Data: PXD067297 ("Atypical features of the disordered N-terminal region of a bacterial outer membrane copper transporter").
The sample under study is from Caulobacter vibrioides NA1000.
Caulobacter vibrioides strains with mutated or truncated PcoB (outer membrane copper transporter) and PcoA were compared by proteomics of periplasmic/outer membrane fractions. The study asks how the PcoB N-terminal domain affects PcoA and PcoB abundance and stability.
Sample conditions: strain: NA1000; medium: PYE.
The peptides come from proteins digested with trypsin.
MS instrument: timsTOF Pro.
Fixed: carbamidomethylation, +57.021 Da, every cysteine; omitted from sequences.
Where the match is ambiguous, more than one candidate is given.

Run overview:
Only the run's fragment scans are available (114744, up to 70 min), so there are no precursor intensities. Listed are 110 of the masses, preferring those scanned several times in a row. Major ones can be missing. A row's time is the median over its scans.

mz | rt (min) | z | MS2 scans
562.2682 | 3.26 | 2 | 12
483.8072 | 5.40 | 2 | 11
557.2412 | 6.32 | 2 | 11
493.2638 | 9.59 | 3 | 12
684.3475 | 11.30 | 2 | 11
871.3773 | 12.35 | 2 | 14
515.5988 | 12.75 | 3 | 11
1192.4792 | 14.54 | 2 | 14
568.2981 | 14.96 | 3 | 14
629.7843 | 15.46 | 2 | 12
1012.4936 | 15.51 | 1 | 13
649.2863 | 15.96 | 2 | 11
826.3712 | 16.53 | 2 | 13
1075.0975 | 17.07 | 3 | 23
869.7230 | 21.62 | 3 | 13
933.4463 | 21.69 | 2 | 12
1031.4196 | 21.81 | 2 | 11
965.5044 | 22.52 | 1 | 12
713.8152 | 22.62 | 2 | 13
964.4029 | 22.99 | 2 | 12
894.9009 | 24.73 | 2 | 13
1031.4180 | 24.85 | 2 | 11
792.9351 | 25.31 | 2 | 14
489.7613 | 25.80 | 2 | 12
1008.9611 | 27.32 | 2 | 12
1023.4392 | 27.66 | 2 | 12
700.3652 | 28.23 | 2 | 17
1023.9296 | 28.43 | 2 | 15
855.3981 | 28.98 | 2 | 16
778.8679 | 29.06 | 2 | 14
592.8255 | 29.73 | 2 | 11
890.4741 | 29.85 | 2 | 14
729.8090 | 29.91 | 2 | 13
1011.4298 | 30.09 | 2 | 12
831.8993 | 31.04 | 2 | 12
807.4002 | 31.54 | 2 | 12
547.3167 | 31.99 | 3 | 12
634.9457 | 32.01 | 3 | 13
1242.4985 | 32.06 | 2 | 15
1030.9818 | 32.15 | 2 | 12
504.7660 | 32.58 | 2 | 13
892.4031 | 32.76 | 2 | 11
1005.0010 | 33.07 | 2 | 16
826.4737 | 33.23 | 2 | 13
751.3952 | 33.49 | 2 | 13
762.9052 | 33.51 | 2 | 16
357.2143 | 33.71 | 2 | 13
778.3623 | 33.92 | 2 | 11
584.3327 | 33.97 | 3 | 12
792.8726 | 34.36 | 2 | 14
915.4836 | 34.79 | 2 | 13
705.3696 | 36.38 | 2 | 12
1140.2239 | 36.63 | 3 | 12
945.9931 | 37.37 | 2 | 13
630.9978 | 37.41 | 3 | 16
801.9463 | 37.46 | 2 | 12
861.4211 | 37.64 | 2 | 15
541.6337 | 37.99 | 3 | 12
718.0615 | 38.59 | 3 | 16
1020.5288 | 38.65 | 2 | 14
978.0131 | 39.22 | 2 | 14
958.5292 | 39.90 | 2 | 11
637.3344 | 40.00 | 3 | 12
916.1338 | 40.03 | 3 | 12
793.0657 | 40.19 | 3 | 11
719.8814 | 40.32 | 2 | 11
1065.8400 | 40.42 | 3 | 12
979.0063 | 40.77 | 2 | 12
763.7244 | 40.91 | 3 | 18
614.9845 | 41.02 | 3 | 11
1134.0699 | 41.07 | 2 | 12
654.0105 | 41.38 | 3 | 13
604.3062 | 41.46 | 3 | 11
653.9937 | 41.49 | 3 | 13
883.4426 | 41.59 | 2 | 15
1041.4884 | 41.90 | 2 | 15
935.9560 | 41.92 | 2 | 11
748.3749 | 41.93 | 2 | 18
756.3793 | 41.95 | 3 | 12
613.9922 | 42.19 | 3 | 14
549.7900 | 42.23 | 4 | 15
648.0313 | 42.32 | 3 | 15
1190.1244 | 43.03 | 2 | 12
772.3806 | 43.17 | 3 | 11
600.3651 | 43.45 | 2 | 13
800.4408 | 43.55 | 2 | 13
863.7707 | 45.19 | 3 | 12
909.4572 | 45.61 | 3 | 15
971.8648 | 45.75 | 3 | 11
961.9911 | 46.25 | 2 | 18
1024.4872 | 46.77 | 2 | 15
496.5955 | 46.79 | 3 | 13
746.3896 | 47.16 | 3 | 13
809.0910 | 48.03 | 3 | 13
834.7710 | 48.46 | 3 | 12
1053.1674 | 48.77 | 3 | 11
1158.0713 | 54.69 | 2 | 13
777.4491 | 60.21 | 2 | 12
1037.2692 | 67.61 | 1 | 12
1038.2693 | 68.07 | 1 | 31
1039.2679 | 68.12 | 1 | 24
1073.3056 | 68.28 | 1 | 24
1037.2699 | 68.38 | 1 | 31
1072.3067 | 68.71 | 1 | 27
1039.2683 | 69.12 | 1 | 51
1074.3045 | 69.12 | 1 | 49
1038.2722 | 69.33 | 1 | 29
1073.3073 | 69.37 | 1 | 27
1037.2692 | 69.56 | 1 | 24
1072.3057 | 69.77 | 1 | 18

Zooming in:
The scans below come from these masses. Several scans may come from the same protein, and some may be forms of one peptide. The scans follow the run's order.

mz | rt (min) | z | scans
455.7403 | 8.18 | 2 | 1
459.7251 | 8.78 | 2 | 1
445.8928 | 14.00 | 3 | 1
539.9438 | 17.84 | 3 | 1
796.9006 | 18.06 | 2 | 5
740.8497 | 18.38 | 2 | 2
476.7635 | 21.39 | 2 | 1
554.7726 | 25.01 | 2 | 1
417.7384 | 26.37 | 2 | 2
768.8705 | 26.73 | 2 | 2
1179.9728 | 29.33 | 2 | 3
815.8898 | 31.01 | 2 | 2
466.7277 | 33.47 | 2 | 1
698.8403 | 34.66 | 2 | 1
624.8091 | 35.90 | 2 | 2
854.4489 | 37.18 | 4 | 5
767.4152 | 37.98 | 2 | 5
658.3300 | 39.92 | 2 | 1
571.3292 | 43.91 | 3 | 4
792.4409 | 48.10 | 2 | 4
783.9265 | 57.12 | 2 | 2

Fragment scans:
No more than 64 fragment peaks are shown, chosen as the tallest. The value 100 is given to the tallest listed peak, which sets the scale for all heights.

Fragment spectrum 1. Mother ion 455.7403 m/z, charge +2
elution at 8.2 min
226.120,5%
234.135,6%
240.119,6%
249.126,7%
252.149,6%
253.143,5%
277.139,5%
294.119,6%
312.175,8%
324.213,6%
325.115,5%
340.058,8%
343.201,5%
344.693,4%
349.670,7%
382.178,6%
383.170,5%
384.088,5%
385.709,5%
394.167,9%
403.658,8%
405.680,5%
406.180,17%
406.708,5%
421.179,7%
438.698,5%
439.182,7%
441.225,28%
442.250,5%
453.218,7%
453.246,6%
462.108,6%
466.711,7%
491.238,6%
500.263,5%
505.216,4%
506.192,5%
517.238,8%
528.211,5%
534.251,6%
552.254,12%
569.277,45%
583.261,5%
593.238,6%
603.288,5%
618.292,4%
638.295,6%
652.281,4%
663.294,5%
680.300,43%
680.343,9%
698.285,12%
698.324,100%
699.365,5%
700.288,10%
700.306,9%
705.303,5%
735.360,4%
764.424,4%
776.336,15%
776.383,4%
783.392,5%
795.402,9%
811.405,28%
Candidates, best first:
- VLEQEHR (confidence 0.99)
Annotated peaks: 698.324: y5+; 569.277: y4+; 680.300: y5-H2O+; 441.225: y3+; 811.405: y6+; 552.254: y4-NH3+; 312.175: y2+; 349.670: y5++

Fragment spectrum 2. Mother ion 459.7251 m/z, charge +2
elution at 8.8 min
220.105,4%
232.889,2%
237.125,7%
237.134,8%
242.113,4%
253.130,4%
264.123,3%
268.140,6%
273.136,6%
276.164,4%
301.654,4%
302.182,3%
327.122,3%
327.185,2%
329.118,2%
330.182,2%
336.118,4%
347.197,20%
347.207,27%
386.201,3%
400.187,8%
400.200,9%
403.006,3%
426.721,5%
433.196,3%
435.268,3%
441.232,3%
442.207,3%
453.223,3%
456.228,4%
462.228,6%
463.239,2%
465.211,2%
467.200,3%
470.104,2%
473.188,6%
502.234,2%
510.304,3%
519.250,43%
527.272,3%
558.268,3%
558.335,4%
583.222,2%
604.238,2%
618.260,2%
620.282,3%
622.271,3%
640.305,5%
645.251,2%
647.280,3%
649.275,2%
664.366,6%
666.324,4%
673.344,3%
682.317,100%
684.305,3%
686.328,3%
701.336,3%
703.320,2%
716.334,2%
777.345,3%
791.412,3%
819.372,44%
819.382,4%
Candidates, best first:
- VHYGDATR (confidence 0.99)
Annotated peaks: 682.317: y6+; 819.372: y7+; 519.250: y5+; 347.207: y3+; 400.200: b3+; 237.134: b2+; 462.228: y4+; 276.164: y2+; 220.105: b4-H2O++; 336.118: int YGD; 502.234: y5-NH3+; 330.182: y3-NH3+

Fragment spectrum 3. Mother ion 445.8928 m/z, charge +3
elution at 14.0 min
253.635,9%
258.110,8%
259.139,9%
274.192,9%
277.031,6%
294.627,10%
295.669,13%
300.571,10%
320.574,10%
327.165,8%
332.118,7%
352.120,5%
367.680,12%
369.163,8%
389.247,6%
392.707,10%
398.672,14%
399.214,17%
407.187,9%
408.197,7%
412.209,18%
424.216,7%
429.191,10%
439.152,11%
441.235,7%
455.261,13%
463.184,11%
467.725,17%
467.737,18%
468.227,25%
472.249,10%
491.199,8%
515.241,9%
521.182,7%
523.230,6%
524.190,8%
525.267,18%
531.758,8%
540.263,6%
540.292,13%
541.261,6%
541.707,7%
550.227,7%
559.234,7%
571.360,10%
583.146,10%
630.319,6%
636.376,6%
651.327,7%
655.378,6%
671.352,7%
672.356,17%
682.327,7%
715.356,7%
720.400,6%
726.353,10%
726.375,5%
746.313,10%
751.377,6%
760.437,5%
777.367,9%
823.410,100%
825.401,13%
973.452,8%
Candidates, best first:
- VGVEQPGEHEVR (confidence 0.90)
Annotated peaks: 823.410: y7+; 412.209: y7++; 467.725: y8-NH3++; 540.292: y4+; 726.353: y6+; 274.192: y2+; 531.758: y9-H2O++; 651.327: y5-H2O+; 550.227: int PGEHE

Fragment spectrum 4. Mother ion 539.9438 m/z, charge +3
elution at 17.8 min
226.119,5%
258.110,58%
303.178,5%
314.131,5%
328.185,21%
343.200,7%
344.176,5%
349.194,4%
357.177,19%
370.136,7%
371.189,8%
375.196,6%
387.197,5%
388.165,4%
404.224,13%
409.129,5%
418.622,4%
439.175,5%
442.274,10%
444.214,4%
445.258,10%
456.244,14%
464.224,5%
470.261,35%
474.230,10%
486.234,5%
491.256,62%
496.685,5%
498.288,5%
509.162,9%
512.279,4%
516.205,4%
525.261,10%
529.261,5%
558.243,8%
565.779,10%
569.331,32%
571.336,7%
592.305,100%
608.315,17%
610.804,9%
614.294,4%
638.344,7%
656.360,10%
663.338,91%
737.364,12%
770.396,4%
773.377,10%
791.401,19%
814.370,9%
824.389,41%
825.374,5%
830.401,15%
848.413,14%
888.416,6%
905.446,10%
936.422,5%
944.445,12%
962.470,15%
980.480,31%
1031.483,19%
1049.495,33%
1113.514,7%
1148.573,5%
Candidates, best first:
- VIDAAVSGGGQATSTQR (confidence 0.99)
Annotated peaks: 592.305: y5+; 663.338: y6+; 491.256: y4+; 258.110: int DAA; 470.261: b5+; 1049.495: y11+; 569.331: b6+; 328.185: b3+; 1031.483: y11-H2O+; 357.177: int DAAV; 791.401: y7+; 962.470: y10+; 830.401: y8-H2O+; 848.413: y8+; 404.224: y3+; 944.445: y10-H2O+; 773.377: y7-H2O+; 565.779: y12-H2O++; 656.360: b7+; 905.446: y9+; 474.230: y4-NH3+; 525.261: y11++; 371.189: int IDAA; 638.344: b7-H2O+; 888.416: y9-NH3+; 387.197: y3-NH3+; 303.178: y2+; 1148.573: y12+; 444.214: y9-H2O++; 770.396: b9+
Another precursor seems to contribute: VGVSEYAAQR, charge 2, m/z 540.28; its peaks: 343.200: b4+; 608.315: y5+; 824.389: y7+; 980.480: y9+

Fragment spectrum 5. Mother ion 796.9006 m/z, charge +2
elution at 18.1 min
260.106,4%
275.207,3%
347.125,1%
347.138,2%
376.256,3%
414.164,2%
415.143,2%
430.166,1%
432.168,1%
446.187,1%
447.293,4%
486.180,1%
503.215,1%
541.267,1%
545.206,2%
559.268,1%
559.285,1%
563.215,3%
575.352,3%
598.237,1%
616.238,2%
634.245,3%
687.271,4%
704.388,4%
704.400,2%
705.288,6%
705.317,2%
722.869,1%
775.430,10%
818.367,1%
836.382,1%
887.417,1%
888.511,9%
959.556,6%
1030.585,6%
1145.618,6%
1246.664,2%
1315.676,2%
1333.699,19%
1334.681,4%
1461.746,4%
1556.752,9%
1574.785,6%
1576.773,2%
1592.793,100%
Candidates, best first:
- MQSTDAALAEQATKK (confidence 0.99)
Annotated peaks: 1592.793: p+; 1333.699: y13+; 775.430: y7+; 888.511: y8+; 1030.585: y10+; 1145.618: y11+; 959.556: y9+; 705.288: b7+; 1461.746: y14+; 447.293: y4+; 687.271: b7-H2O+; 260.106: b2+; 563.215: b5+; 376.256: y3+; 575.352: y5+; 634.245: b6+; 275.207: y2+; 347.138: b3+; 616.238: b6-H2O+; 1315.676: y13-H2O+; 545.206: b5-H2O+; 1246.664: y12+; 704.400: y6+; 722.869: y14-NH3++; 818.367: b8+

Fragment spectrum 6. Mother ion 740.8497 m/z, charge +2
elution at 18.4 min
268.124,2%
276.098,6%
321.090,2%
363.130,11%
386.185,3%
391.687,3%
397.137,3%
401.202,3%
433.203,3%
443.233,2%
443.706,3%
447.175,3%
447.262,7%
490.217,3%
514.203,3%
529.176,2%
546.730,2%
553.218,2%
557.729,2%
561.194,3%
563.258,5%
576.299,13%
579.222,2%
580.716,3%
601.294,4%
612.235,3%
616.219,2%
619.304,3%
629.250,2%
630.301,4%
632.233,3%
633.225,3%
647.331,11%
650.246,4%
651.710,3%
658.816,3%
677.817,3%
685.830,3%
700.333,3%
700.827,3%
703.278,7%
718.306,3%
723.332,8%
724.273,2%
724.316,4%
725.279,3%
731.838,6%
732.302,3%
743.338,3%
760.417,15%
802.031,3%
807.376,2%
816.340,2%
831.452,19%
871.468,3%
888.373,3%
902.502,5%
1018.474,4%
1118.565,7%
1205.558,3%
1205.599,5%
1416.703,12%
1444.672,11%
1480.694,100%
Candidates, best first:
- M[Oxidation]QSTDAALAEQATK (confidence 0.99)
Annotated peaks: 1480.694: p+; 831.452: y8+; 760.417: y7+; 576.299: y5+; 363.130: b3+; 647.331: y6+; 447.262: y4+; 703.278: b7-H2O+; 1118.565: y11+; 276.098: b2+; 731.838: p-H2O++; 1205.599: y12+; 902.502: y9+; 650.246: b6+; 630.301: y6-NH3+; 632.233: b6-H2O+; 888.373: b9-NH3+; 658.816: y13-NH3++; 633.225: b6-NH3+; 561.194: b5-H2O+; 816.340: b8-H2O+; 443.233: y9-NH3++

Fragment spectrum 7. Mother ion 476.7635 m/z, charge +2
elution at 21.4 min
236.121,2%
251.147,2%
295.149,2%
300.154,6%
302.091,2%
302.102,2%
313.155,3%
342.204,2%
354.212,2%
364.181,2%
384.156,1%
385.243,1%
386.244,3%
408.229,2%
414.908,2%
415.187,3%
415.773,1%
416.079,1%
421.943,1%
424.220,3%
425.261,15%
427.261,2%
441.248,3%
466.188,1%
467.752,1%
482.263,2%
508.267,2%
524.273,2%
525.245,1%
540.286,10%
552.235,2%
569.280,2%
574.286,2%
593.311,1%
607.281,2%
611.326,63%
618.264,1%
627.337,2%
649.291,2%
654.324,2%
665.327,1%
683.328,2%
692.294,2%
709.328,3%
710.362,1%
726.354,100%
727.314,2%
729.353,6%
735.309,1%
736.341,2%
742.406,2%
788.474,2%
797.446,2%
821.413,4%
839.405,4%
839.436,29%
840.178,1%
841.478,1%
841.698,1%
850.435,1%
Candidates, best first:
- LLDADLHR (confidence 0.99)
Annotated peaks: 726.354: y6+; 611.326: y5+; 839.436: y7+; 425.261: y3+; 540.286: y4+; 300.154: int LDA; 709.328: y6-NH3+; 295.149: y2-NH3+; 342.204: b3+; 593.311: y5-H2O+

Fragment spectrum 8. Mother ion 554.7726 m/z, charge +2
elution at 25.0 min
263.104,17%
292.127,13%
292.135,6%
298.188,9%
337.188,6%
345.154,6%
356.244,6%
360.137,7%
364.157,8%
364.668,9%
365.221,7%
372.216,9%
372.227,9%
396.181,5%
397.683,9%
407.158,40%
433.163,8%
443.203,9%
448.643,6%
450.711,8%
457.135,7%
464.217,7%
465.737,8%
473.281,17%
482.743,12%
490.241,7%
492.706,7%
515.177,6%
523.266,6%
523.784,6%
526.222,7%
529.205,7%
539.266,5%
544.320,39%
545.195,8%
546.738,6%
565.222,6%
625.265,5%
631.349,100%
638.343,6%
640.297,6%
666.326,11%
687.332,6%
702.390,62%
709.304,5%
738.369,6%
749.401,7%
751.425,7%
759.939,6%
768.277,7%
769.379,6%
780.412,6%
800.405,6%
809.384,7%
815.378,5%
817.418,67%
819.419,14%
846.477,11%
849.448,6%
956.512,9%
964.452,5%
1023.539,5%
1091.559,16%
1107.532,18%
Candidates, best first:
- SGFDASAANLR (confidence 0.50)
- SGFDASAANIR (confidence 0.50)
Annotated peaks under the best match: 631.349: y6+; 817.418: y8+; 702.390: y7+; 407.158: b4+; 544.320: y5+; 473.281: y4+; 292.127: b3+; 482.743: y9++; 565.222: b6+

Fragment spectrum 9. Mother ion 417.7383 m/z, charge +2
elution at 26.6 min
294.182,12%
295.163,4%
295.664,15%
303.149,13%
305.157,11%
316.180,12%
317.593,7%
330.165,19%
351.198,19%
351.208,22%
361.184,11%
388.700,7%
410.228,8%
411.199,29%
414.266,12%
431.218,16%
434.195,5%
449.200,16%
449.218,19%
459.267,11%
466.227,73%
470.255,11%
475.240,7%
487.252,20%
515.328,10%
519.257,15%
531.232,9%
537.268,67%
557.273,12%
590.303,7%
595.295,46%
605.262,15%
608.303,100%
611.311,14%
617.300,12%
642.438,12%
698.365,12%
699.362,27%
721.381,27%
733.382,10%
Candidates, best first:
- LLAAN[Deamidated]GFK (confidence 0.98)
Annotated peaks: 608.303: y6+; 466.227: y4+; 537.268: y5+; 721.381: y7+; 351.208: y3+; 449.200: y4-NH3+; 294.182: y2+

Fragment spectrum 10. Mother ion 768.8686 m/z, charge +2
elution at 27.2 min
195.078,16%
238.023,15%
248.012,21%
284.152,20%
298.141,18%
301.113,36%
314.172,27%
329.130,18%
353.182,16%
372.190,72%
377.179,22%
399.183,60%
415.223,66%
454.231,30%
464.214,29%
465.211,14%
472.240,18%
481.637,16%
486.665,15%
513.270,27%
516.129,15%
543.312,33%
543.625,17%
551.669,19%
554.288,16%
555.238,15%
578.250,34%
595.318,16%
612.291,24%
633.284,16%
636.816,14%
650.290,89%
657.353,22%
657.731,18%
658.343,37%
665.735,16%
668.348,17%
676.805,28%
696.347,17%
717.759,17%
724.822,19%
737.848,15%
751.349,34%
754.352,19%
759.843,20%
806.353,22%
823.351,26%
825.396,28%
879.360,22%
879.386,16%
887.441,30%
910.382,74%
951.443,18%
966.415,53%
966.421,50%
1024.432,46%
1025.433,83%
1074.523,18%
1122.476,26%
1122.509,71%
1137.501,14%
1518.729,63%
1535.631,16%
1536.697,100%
Candidates, best first:
- ALETGVSQTWSN[Deamidated]SR (confidence 0.85)
Annotated peaks: 650.290: y5+; 372.190: int GVSQ; 1122.509: y10+; 415.223: b4+; 966.421: y8+; 658.343: b7+; 751.349: y6+; 454.231: b5-H2O+; 887.441: b9+; 464.214: y4+; 676.805: y12++; 314.172: b3+; 612.291: y11++; 377.179: y3+; 724.822: y13-NH3++; 472.240: b5+; 879.386: y7+

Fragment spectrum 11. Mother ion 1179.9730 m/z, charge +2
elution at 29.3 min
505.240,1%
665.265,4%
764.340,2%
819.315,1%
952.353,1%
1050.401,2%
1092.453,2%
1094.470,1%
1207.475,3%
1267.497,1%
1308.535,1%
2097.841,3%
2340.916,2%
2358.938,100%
Candidates, best first:
- TCGTCGSLDVTDPCAVCADGSR (confidence 0.90)
Annotated peaks: 2358.938: p+; 665.265: y6+; 1207.475: y11+; 2097.841: y20+; 1092.453: y10+; 764.340: y7+; 1267.497: b12+; 505.240: y5+; 1308.535: y12+; 952.353: b9+; 819.315: b8-H2O+

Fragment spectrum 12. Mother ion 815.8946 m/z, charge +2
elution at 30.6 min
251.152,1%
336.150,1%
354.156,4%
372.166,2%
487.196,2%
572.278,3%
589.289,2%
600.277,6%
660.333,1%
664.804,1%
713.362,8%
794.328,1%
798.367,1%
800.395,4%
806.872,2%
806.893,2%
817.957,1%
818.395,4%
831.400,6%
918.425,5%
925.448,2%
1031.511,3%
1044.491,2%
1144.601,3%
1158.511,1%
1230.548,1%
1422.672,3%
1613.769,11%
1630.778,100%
Candidates, best first:
- HAYDLLSNGADAVER (confidence 0.99)
Annotated peaks: 1630.778: p+; 713.362: b6+; 831.400: y8+; 600.277: b5+; 918.425: y9+; 800.395: b7+; 354.156: b3-H2O+; 1422.672: y13+; 572.278: y5-NH3+; 1031.511: y10+; 1144.601: y11+; 487.196: b4+; 589.289: y5+; 806.893: p-H2O++; 372.166: b3+; 660.333: y6+

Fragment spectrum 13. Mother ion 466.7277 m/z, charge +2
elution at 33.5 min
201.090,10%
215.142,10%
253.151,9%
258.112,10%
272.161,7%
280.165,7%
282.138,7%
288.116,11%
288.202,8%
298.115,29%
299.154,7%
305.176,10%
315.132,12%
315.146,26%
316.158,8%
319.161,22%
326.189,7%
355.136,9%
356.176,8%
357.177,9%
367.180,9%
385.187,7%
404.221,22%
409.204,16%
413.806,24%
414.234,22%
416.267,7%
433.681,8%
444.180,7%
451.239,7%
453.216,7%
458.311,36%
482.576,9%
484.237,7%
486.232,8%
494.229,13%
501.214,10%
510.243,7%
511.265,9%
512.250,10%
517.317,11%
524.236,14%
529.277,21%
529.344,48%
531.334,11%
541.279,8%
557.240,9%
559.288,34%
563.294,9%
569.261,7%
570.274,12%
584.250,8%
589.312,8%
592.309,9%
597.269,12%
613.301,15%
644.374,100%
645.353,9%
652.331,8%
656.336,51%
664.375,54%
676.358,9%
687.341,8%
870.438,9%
Candidates, best first:
- GEWQLTQA (confidence 0.90)
Annotated peaks: 319.161: y3+; 414.234: y4-H2O+; 597.269: b5-NH3+; 501.214: b4+; 201.090: y2-NH3+; 355.136: b3-H2O+

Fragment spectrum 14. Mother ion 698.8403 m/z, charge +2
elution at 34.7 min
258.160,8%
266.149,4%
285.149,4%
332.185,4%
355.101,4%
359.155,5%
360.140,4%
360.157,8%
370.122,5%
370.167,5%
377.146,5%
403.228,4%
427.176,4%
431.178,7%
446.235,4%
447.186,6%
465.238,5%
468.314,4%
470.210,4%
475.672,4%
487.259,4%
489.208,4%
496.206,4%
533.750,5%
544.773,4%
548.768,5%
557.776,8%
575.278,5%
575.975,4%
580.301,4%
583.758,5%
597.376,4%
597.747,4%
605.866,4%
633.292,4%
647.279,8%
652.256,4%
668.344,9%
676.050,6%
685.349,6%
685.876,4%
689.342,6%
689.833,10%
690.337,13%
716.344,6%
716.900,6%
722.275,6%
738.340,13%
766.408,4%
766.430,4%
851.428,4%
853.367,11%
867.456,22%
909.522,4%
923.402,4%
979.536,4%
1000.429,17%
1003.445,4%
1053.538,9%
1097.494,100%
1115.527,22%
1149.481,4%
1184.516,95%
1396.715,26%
Candidates, best first:
- LVSPFDYENNAK (confidence 0.99)
Annotated peaks: 1097.494: y9+; 1184.516: y10+; 1000.429: y8+; 738.340: y6+; 690.337: p-H2O++ isotope; 853.367: y7+; 689.833: p-H2O++; 360.157: int PFD; 447.186: int SPFD; 575.278: y5+; 583.758: y10-H2O++; 446.235: y4+; 652.256: int PFDYE; 633.292: y11-H2O++

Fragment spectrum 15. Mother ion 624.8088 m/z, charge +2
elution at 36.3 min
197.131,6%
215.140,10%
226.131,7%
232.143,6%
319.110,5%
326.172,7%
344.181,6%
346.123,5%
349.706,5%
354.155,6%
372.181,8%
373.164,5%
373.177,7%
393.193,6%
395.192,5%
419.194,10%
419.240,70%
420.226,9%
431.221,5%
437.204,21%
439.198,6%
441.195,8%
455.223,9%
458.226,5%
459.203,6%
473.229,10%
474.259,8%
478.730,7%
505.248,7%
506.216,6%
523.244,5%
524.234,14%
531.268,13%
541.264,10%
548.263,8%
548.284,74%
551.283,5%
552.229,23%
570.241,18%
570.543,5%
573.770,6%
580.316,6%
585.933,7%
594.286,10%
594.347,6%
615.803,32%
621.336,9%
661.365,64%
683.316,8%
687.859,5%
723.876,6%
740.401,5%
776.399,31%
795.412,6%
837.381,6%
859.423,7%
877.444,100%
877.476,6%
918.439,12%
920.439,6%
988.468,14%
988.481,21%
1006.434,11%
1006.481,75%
Candidates, best first:
- ELETDIEPFR (confidence 0.99)
Annotated peaks: 877.444: y7+; 1006.481: y8+; 548.284: y4+; 419.240: y3+; 661.365: y5+; 615.803: p-H2O++; 776.399: y6+; 570.241: b5-H2O+; 988.468: y8-H2O+; 473.229: b4+; 215.140: a2+; 372.181: b3+; 683.316: b6-H2O+; 859.423: y7-H2O+; 344.181: a3+; 346.123: int ETD; 551.283: y9-H2O++

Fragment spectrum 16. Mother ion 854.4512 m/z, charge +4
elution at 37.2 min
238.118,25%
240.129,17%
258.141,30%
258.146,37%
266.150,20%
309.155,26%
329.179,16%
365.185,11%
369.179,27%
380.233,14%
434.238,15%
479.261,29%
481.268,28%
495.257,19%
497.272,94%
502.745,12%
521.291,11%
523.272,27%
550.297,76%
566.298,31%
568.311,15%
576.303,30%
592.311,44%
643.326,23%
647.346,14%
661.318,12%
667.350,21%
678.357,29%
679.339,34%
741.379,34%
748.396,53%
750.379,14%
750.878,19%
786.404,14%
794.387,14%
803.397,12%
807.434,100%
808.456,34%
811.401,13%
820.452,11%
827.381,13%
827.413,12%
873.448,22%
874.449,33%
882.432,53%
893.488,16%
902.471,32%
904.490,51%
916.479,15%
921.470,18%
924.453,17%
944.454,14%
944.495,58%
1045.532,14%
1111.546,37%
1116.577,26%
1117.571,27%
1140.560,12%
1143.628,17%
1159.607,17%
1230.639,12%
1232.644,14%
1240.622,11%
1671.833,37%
Candidates, best first: unknown

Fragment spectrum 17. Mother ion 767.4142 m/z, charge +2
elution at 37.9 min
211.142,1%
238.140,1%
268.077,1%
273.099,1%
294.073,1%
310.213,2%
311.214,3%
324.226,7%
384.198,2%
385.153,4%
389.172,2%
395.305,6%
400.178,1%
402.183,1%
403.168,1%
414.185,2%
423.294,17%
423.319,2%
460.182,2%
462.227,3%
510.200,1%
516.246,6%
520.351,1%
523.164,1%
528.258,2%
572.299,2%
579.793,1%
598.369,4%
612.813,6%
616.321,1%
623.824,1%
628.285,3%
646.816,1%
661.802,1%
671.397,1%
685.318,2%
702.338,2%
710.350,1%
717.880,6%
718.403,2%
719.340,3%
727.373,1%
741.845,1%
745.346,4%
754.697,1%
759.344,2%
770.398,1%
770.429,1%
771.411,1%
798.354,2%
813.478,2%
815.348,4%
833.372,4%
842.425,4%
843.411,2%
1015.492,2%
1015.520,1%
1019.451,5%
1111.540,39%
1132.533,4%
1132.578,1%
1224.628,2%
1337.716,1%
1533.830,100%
Candidates, best first:
- VPILPGDDEPALAAR (confidence 0.99)
Annotated peaks: 1533.830: p+; 1111.540: y11+; 423.294: b4+; 324.226: int PIL; 395.305: a4+; 717.880: y14++; 612.813: y12++; 598.369: y6+; 842.425: y8+; 310.213: b3+; 1224.628: y12+; 1015.520: b10-H2O+; 1337.716: y13+; 520.351: b5+

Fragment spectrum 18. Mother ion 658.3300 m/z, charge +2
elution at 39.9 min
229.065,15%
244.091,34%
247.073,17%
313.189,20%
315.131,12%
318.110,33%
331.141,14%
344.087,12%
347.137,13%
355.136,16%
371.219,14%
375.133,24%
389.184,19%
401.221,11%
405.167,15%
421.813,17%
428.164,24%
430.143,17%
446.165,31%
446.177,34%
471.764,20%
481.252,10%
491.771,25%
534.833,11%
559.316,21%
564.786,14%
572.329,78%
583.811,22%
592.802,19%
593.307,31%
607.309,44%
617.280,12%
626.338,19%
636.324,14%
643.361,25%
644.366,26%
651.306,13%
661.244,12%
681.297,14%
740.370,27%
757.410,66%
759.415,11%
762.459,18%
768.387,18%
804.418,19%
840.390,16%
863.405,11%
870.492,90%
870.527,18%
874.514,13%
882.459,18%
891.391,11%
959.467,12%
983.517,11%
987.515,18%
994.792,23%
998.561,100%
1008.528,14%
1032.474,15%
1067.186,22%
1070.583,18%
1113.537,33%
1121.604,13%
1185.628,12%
Candidates, best first:
- MDAGALNAFLHR (confidence 0.99)
Annotated peaks: 998.561: y9+; 870.492: y7+; 572.329: y4+; 757.410: y6+; 244.091: int DAG; 318.110: b3+; 446.165: b5+; 740.370: y6-NH3+; 643.361: y5+; 375.133: b4+; 428.164: b5-H2O+; 583.811: y11-H2O++; 626.338: y5-NH3+; 592.802: y11++; 247.073: b2+; 229.065: b2-H2O+; 347.137: a4+; 315.131: int DAGA; 863.405: a9+; 891.391: b9+

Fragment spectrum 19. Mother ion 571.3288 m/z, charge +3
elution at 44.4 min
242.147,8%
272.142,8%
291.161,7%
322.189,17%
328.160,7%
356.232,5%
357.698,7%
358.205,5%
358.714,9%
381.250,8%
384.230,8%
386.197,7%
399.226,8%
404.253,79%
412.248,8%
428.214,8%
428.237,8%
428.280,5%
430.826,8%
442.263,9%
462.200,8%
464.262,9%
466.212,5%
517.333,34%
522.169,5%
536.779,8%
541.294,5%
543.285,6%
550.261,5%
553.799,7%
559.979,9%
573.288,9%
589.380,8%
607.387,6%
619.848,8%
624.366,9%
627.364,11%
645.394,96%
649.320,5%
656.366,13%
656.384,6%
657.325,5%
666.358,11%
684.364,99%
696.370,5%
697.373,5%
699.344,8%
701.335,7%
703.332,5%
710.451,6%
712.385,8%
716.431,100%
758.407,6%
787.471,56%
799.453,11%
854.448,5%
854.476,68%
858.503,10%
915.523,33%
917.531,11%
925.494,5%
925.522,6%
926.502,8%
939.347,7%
Candidates, best first:
- KQEGGALIGAAAGALLGSK (confidence 0.99)
Annotated peaks: 716.431: y8+; 684.364: b7+; 645.394: y7+; 404.253: y4+; 854.476: b9+; 787.471: y9+; 517.333: y5+; 915.523: y11+; 666.358: b7-H2O+; 858.503: y10+; 358.714: y8++; 399.226: b8++; 242.147: int GAL; 553.799: b13-H2O++; 291.161: y3+; 386.197: b3+; 925.522: b10+; 358.205: a3+

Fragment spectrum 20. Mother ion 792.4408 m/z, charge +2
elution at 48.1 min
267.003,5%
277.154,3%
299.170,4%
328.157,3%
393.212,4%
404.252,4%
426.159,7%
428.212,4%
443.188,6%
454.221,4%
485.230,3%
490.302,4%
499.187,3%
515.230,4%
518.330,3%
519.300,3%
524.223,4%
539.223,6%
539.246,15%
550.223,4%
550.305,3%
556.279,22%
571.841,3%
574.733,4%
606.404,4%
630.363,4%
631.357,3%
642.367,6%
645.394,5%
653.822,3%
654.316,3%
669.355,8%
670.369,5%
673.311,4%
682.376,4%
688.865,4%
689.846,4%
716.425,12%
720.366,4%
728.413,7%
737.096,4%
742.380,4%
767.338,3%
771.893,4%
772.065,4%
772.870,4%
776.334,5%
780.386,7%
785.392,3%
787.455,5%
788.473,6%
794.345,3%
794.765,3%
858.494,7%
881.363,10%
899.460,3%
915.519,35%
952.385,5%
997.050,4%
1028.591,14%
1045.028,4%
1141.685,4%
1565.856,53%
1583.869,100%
Compared with scan 19, this peptide measures about 128.10 Da lighter. Recurring here: scan 19's y4+, y7+, y8+, y9+, y10+ and y11+. Shifted by that mass: that scan's b7+ to 556.279 (b6+ here).
Candidates, best first:
- QEGGALIGAAAGALLGSK (confidence 0.99)
Annotated peaks: 1583.869: p+; 915.519: y11+; 556.279: b6+; 539.246: b6-NH3+; 1028.591: y12+; 716.425: y8+; 669.355: b7+; 858.494: y10+; 426.159: b5-NH3+; 728.413: y17++; 780.386: b9-NH3+; 443.188: b5+; 787.455: y9+; 645.394: y7+; 1141.685: y13+; 404.252: y4+; 299.170: int GGAL

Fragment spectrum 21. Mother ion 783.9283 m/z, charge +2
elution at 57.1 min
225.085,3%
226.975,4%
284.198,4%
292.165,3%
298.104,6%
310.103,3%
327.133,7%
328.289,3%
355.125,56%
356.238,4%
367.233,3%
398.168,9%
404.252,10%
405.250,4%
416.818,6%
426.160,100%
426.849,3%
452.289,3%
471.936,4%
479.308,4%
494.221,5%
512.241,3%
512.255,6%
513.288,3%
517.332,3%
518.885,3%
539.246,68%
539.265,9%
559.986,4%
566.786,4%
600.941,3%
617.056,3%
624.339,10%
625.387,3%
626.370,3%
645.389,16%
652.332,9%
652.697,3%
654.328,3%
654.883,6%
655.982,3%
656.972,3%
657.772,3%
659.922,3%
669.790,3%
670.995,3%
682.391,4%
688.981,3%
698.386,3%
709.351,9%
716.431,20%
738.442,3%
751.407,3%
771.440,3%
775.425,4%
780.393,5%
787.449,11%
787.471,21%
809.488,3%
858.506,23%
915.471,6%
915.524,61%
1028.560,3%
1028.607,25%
Compared with scan 20, this peptide measures about 17.02 Da lighter. Shared peaks include scan 20's y4+, y7+, y8+, y9+, y10+, y11+ and y12+. Shifted by that mass: scan 20's b5+ to 426.160, b6+ to 539.246, b7+ to 652.332.
Candidates, best first:
- [Gln->pyro-Glu]-QEGGALIGAAAGALLGSK (confidence 0.99)
Annotated peaks: 426.160: b5+; 539.246: b6+; 915.524: y11+; 355.125: b4+; 1028.607: y12+; 858.506: y10+; 787.471: y9+; 716.431: y8+; 645.389: y7+; 404.252: y4+; 624.339: a7+; 652.332: b7+; 398.168: a5+; 709.351: b8+; 327.133: a4+; 298.104: b3+; 654.883: y16-H2O++; 780.393: b9+; 284.198: int LIG; 775.425: p-NH3++; 626.370: y15-H2O++; 517.332: y5+

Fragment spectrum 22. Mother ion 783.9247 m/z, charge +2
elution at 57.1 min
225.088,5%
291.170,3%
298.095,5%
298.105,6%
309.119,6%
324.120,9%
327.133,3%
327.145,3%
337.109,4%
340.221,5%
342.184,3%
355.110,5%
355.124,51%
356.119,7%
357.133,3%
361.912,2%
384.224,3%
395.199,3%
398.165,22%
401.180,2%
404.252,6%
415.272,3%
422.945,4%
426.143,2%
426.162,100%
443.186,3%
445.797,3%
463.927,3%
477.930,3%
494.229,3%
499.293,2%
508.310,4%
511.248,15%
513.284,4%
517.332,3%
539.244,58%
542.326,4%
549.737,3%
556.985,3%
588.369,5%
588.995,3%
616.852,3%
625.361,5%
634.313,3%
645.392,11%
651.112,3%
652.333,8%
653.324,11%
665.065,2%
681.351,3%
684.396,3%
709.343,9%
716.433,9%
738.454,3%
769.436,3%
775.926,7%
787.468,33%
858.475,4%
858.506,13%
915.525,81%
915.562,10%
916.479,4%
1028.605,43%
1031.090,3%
The same precursor as scan 21 and at about the same time. Shared peaks include scan 21's y4+, y5+, y7+, y8+, y9+, y10+, y11+ and y12+.
Candidates, best first:
- [Gln->pyro-Glu]-QEGGALIGAAAGALLGSK (confidence 0.99)
Annotated peaks: 426.162: b5+; 915.525: y11+; 539.244: b6+; 355.124: b4+; 1028.605: y12+; 787.468: y9+; 398.165: a5+; 511.248: a6+; 858.506: y10+; 645.392: y7+; 709.343: b8+; 716.433: y8+; 652.333: b7+; 298.105: b3+; 404.252: y4+; 588.369: y6+; 337.109: b4-H2O+; 634.313: b7-H2O+; 291.170: y3+; 517.332: y5+

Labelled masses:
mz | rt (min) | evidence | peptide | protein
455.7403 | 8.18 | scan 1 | VLEQEHR | purN
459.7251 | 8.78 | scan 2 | VHYGDATR | kefB
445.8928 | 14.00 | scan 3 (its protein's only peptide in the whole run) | VGVEQPGEHEVR | Conserved hypothetical membrane protein (A0A0H3CG67) (rests on one peptide)
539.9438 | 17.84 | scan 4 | VIDAAVSGGGQATSTQR | 17 kDa surface antigen (A0A0H3C5P3)
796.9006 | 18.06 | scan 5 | MQSTDAALAEQATKK | 17 kDa surface antigen (A0A0H3C5P3)
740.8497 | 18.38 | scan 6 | M[Oxidation]QSTDAALAEQATK | 17 kDa surface antigen (A0A0H3C5P3)
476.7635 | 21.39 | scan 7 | LLDADLHR | kefB
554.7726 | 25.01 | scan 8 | SGFDASAANLR (I or L uncertain) | DUF2939 domain-containing protein (A0A0H3C4C3)
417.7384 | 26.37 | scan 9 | LLAAN[Deamidated]GFK | kefB
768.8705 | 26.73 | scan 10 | ALETGVSQTWSN[Deamidated]SR | 17 kDa surface antigen (A0A0H3C5P3)
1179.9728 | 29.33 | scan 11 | TCGTCGSLDVTDPCAVCADGSR | recR
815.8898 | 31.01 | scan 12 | HAYDLLSNGADAVER | kefB
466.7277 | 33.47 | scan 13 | GEWQLTQA | 17 kDa surface antigen (A0A0H3C5P3)
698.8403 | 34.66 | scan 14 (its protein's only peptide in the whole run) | LVSPFDYENNAK | ATP-dependent helicase, dinG family (A0A0H3C881) (rests on one peptide)
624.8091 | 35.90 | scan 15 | ELETDIEPFR | kefB
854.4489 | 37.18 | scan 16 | unknown | -
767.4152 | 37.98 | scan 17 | VPILPGDDEPALAAR | purN
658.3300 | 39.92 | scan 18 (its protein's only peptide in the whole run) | MDAGALNAFLHR | PaaI thioesterase family protein (A0A0H3CC74) (rests on one peptide)
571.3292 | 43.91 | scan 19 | KQEGGALIGAAAGALLGSK | 17 kDa surface antigen (A0A0H3C5P3)
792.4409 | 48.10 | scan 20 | QEGGALIGAAAGALLGSK | 17 kDa surface antigen (A0A0H3C5P3)
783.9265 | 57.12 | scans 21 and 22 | [Gln->pyro-Glu]-QEGGALIGAAAGALLGSK | 17 kDa surface antigen (A0A0H3C5P3)

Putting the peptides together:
- Scans 1 and 17: 2 peptides of Phosphoribosylglycinamide formyltransferase (purN, A0A0H3C8S7). These scans cover residues 159-180 of its 193 residues.
- Scans 2, 7, 9, 12 and 15: 5 peptides of Glutathione-regulated potassium-efflux system protein kefB (kefB, A0A0H3C409). These scans cover residues 271-280, 432-439, 460-467, 517-531 and 597-604 of its 633 residues.
- Scans 4, 5, 6, 10, 13, 19, 20, 21 and 22: 7 peptides of 17 kDa surface antigen (CCNA_00359, A0A0H3C5P3). These scans cover residues 48-66, 94-122, 233-249 and 258-265 of its 265 residues.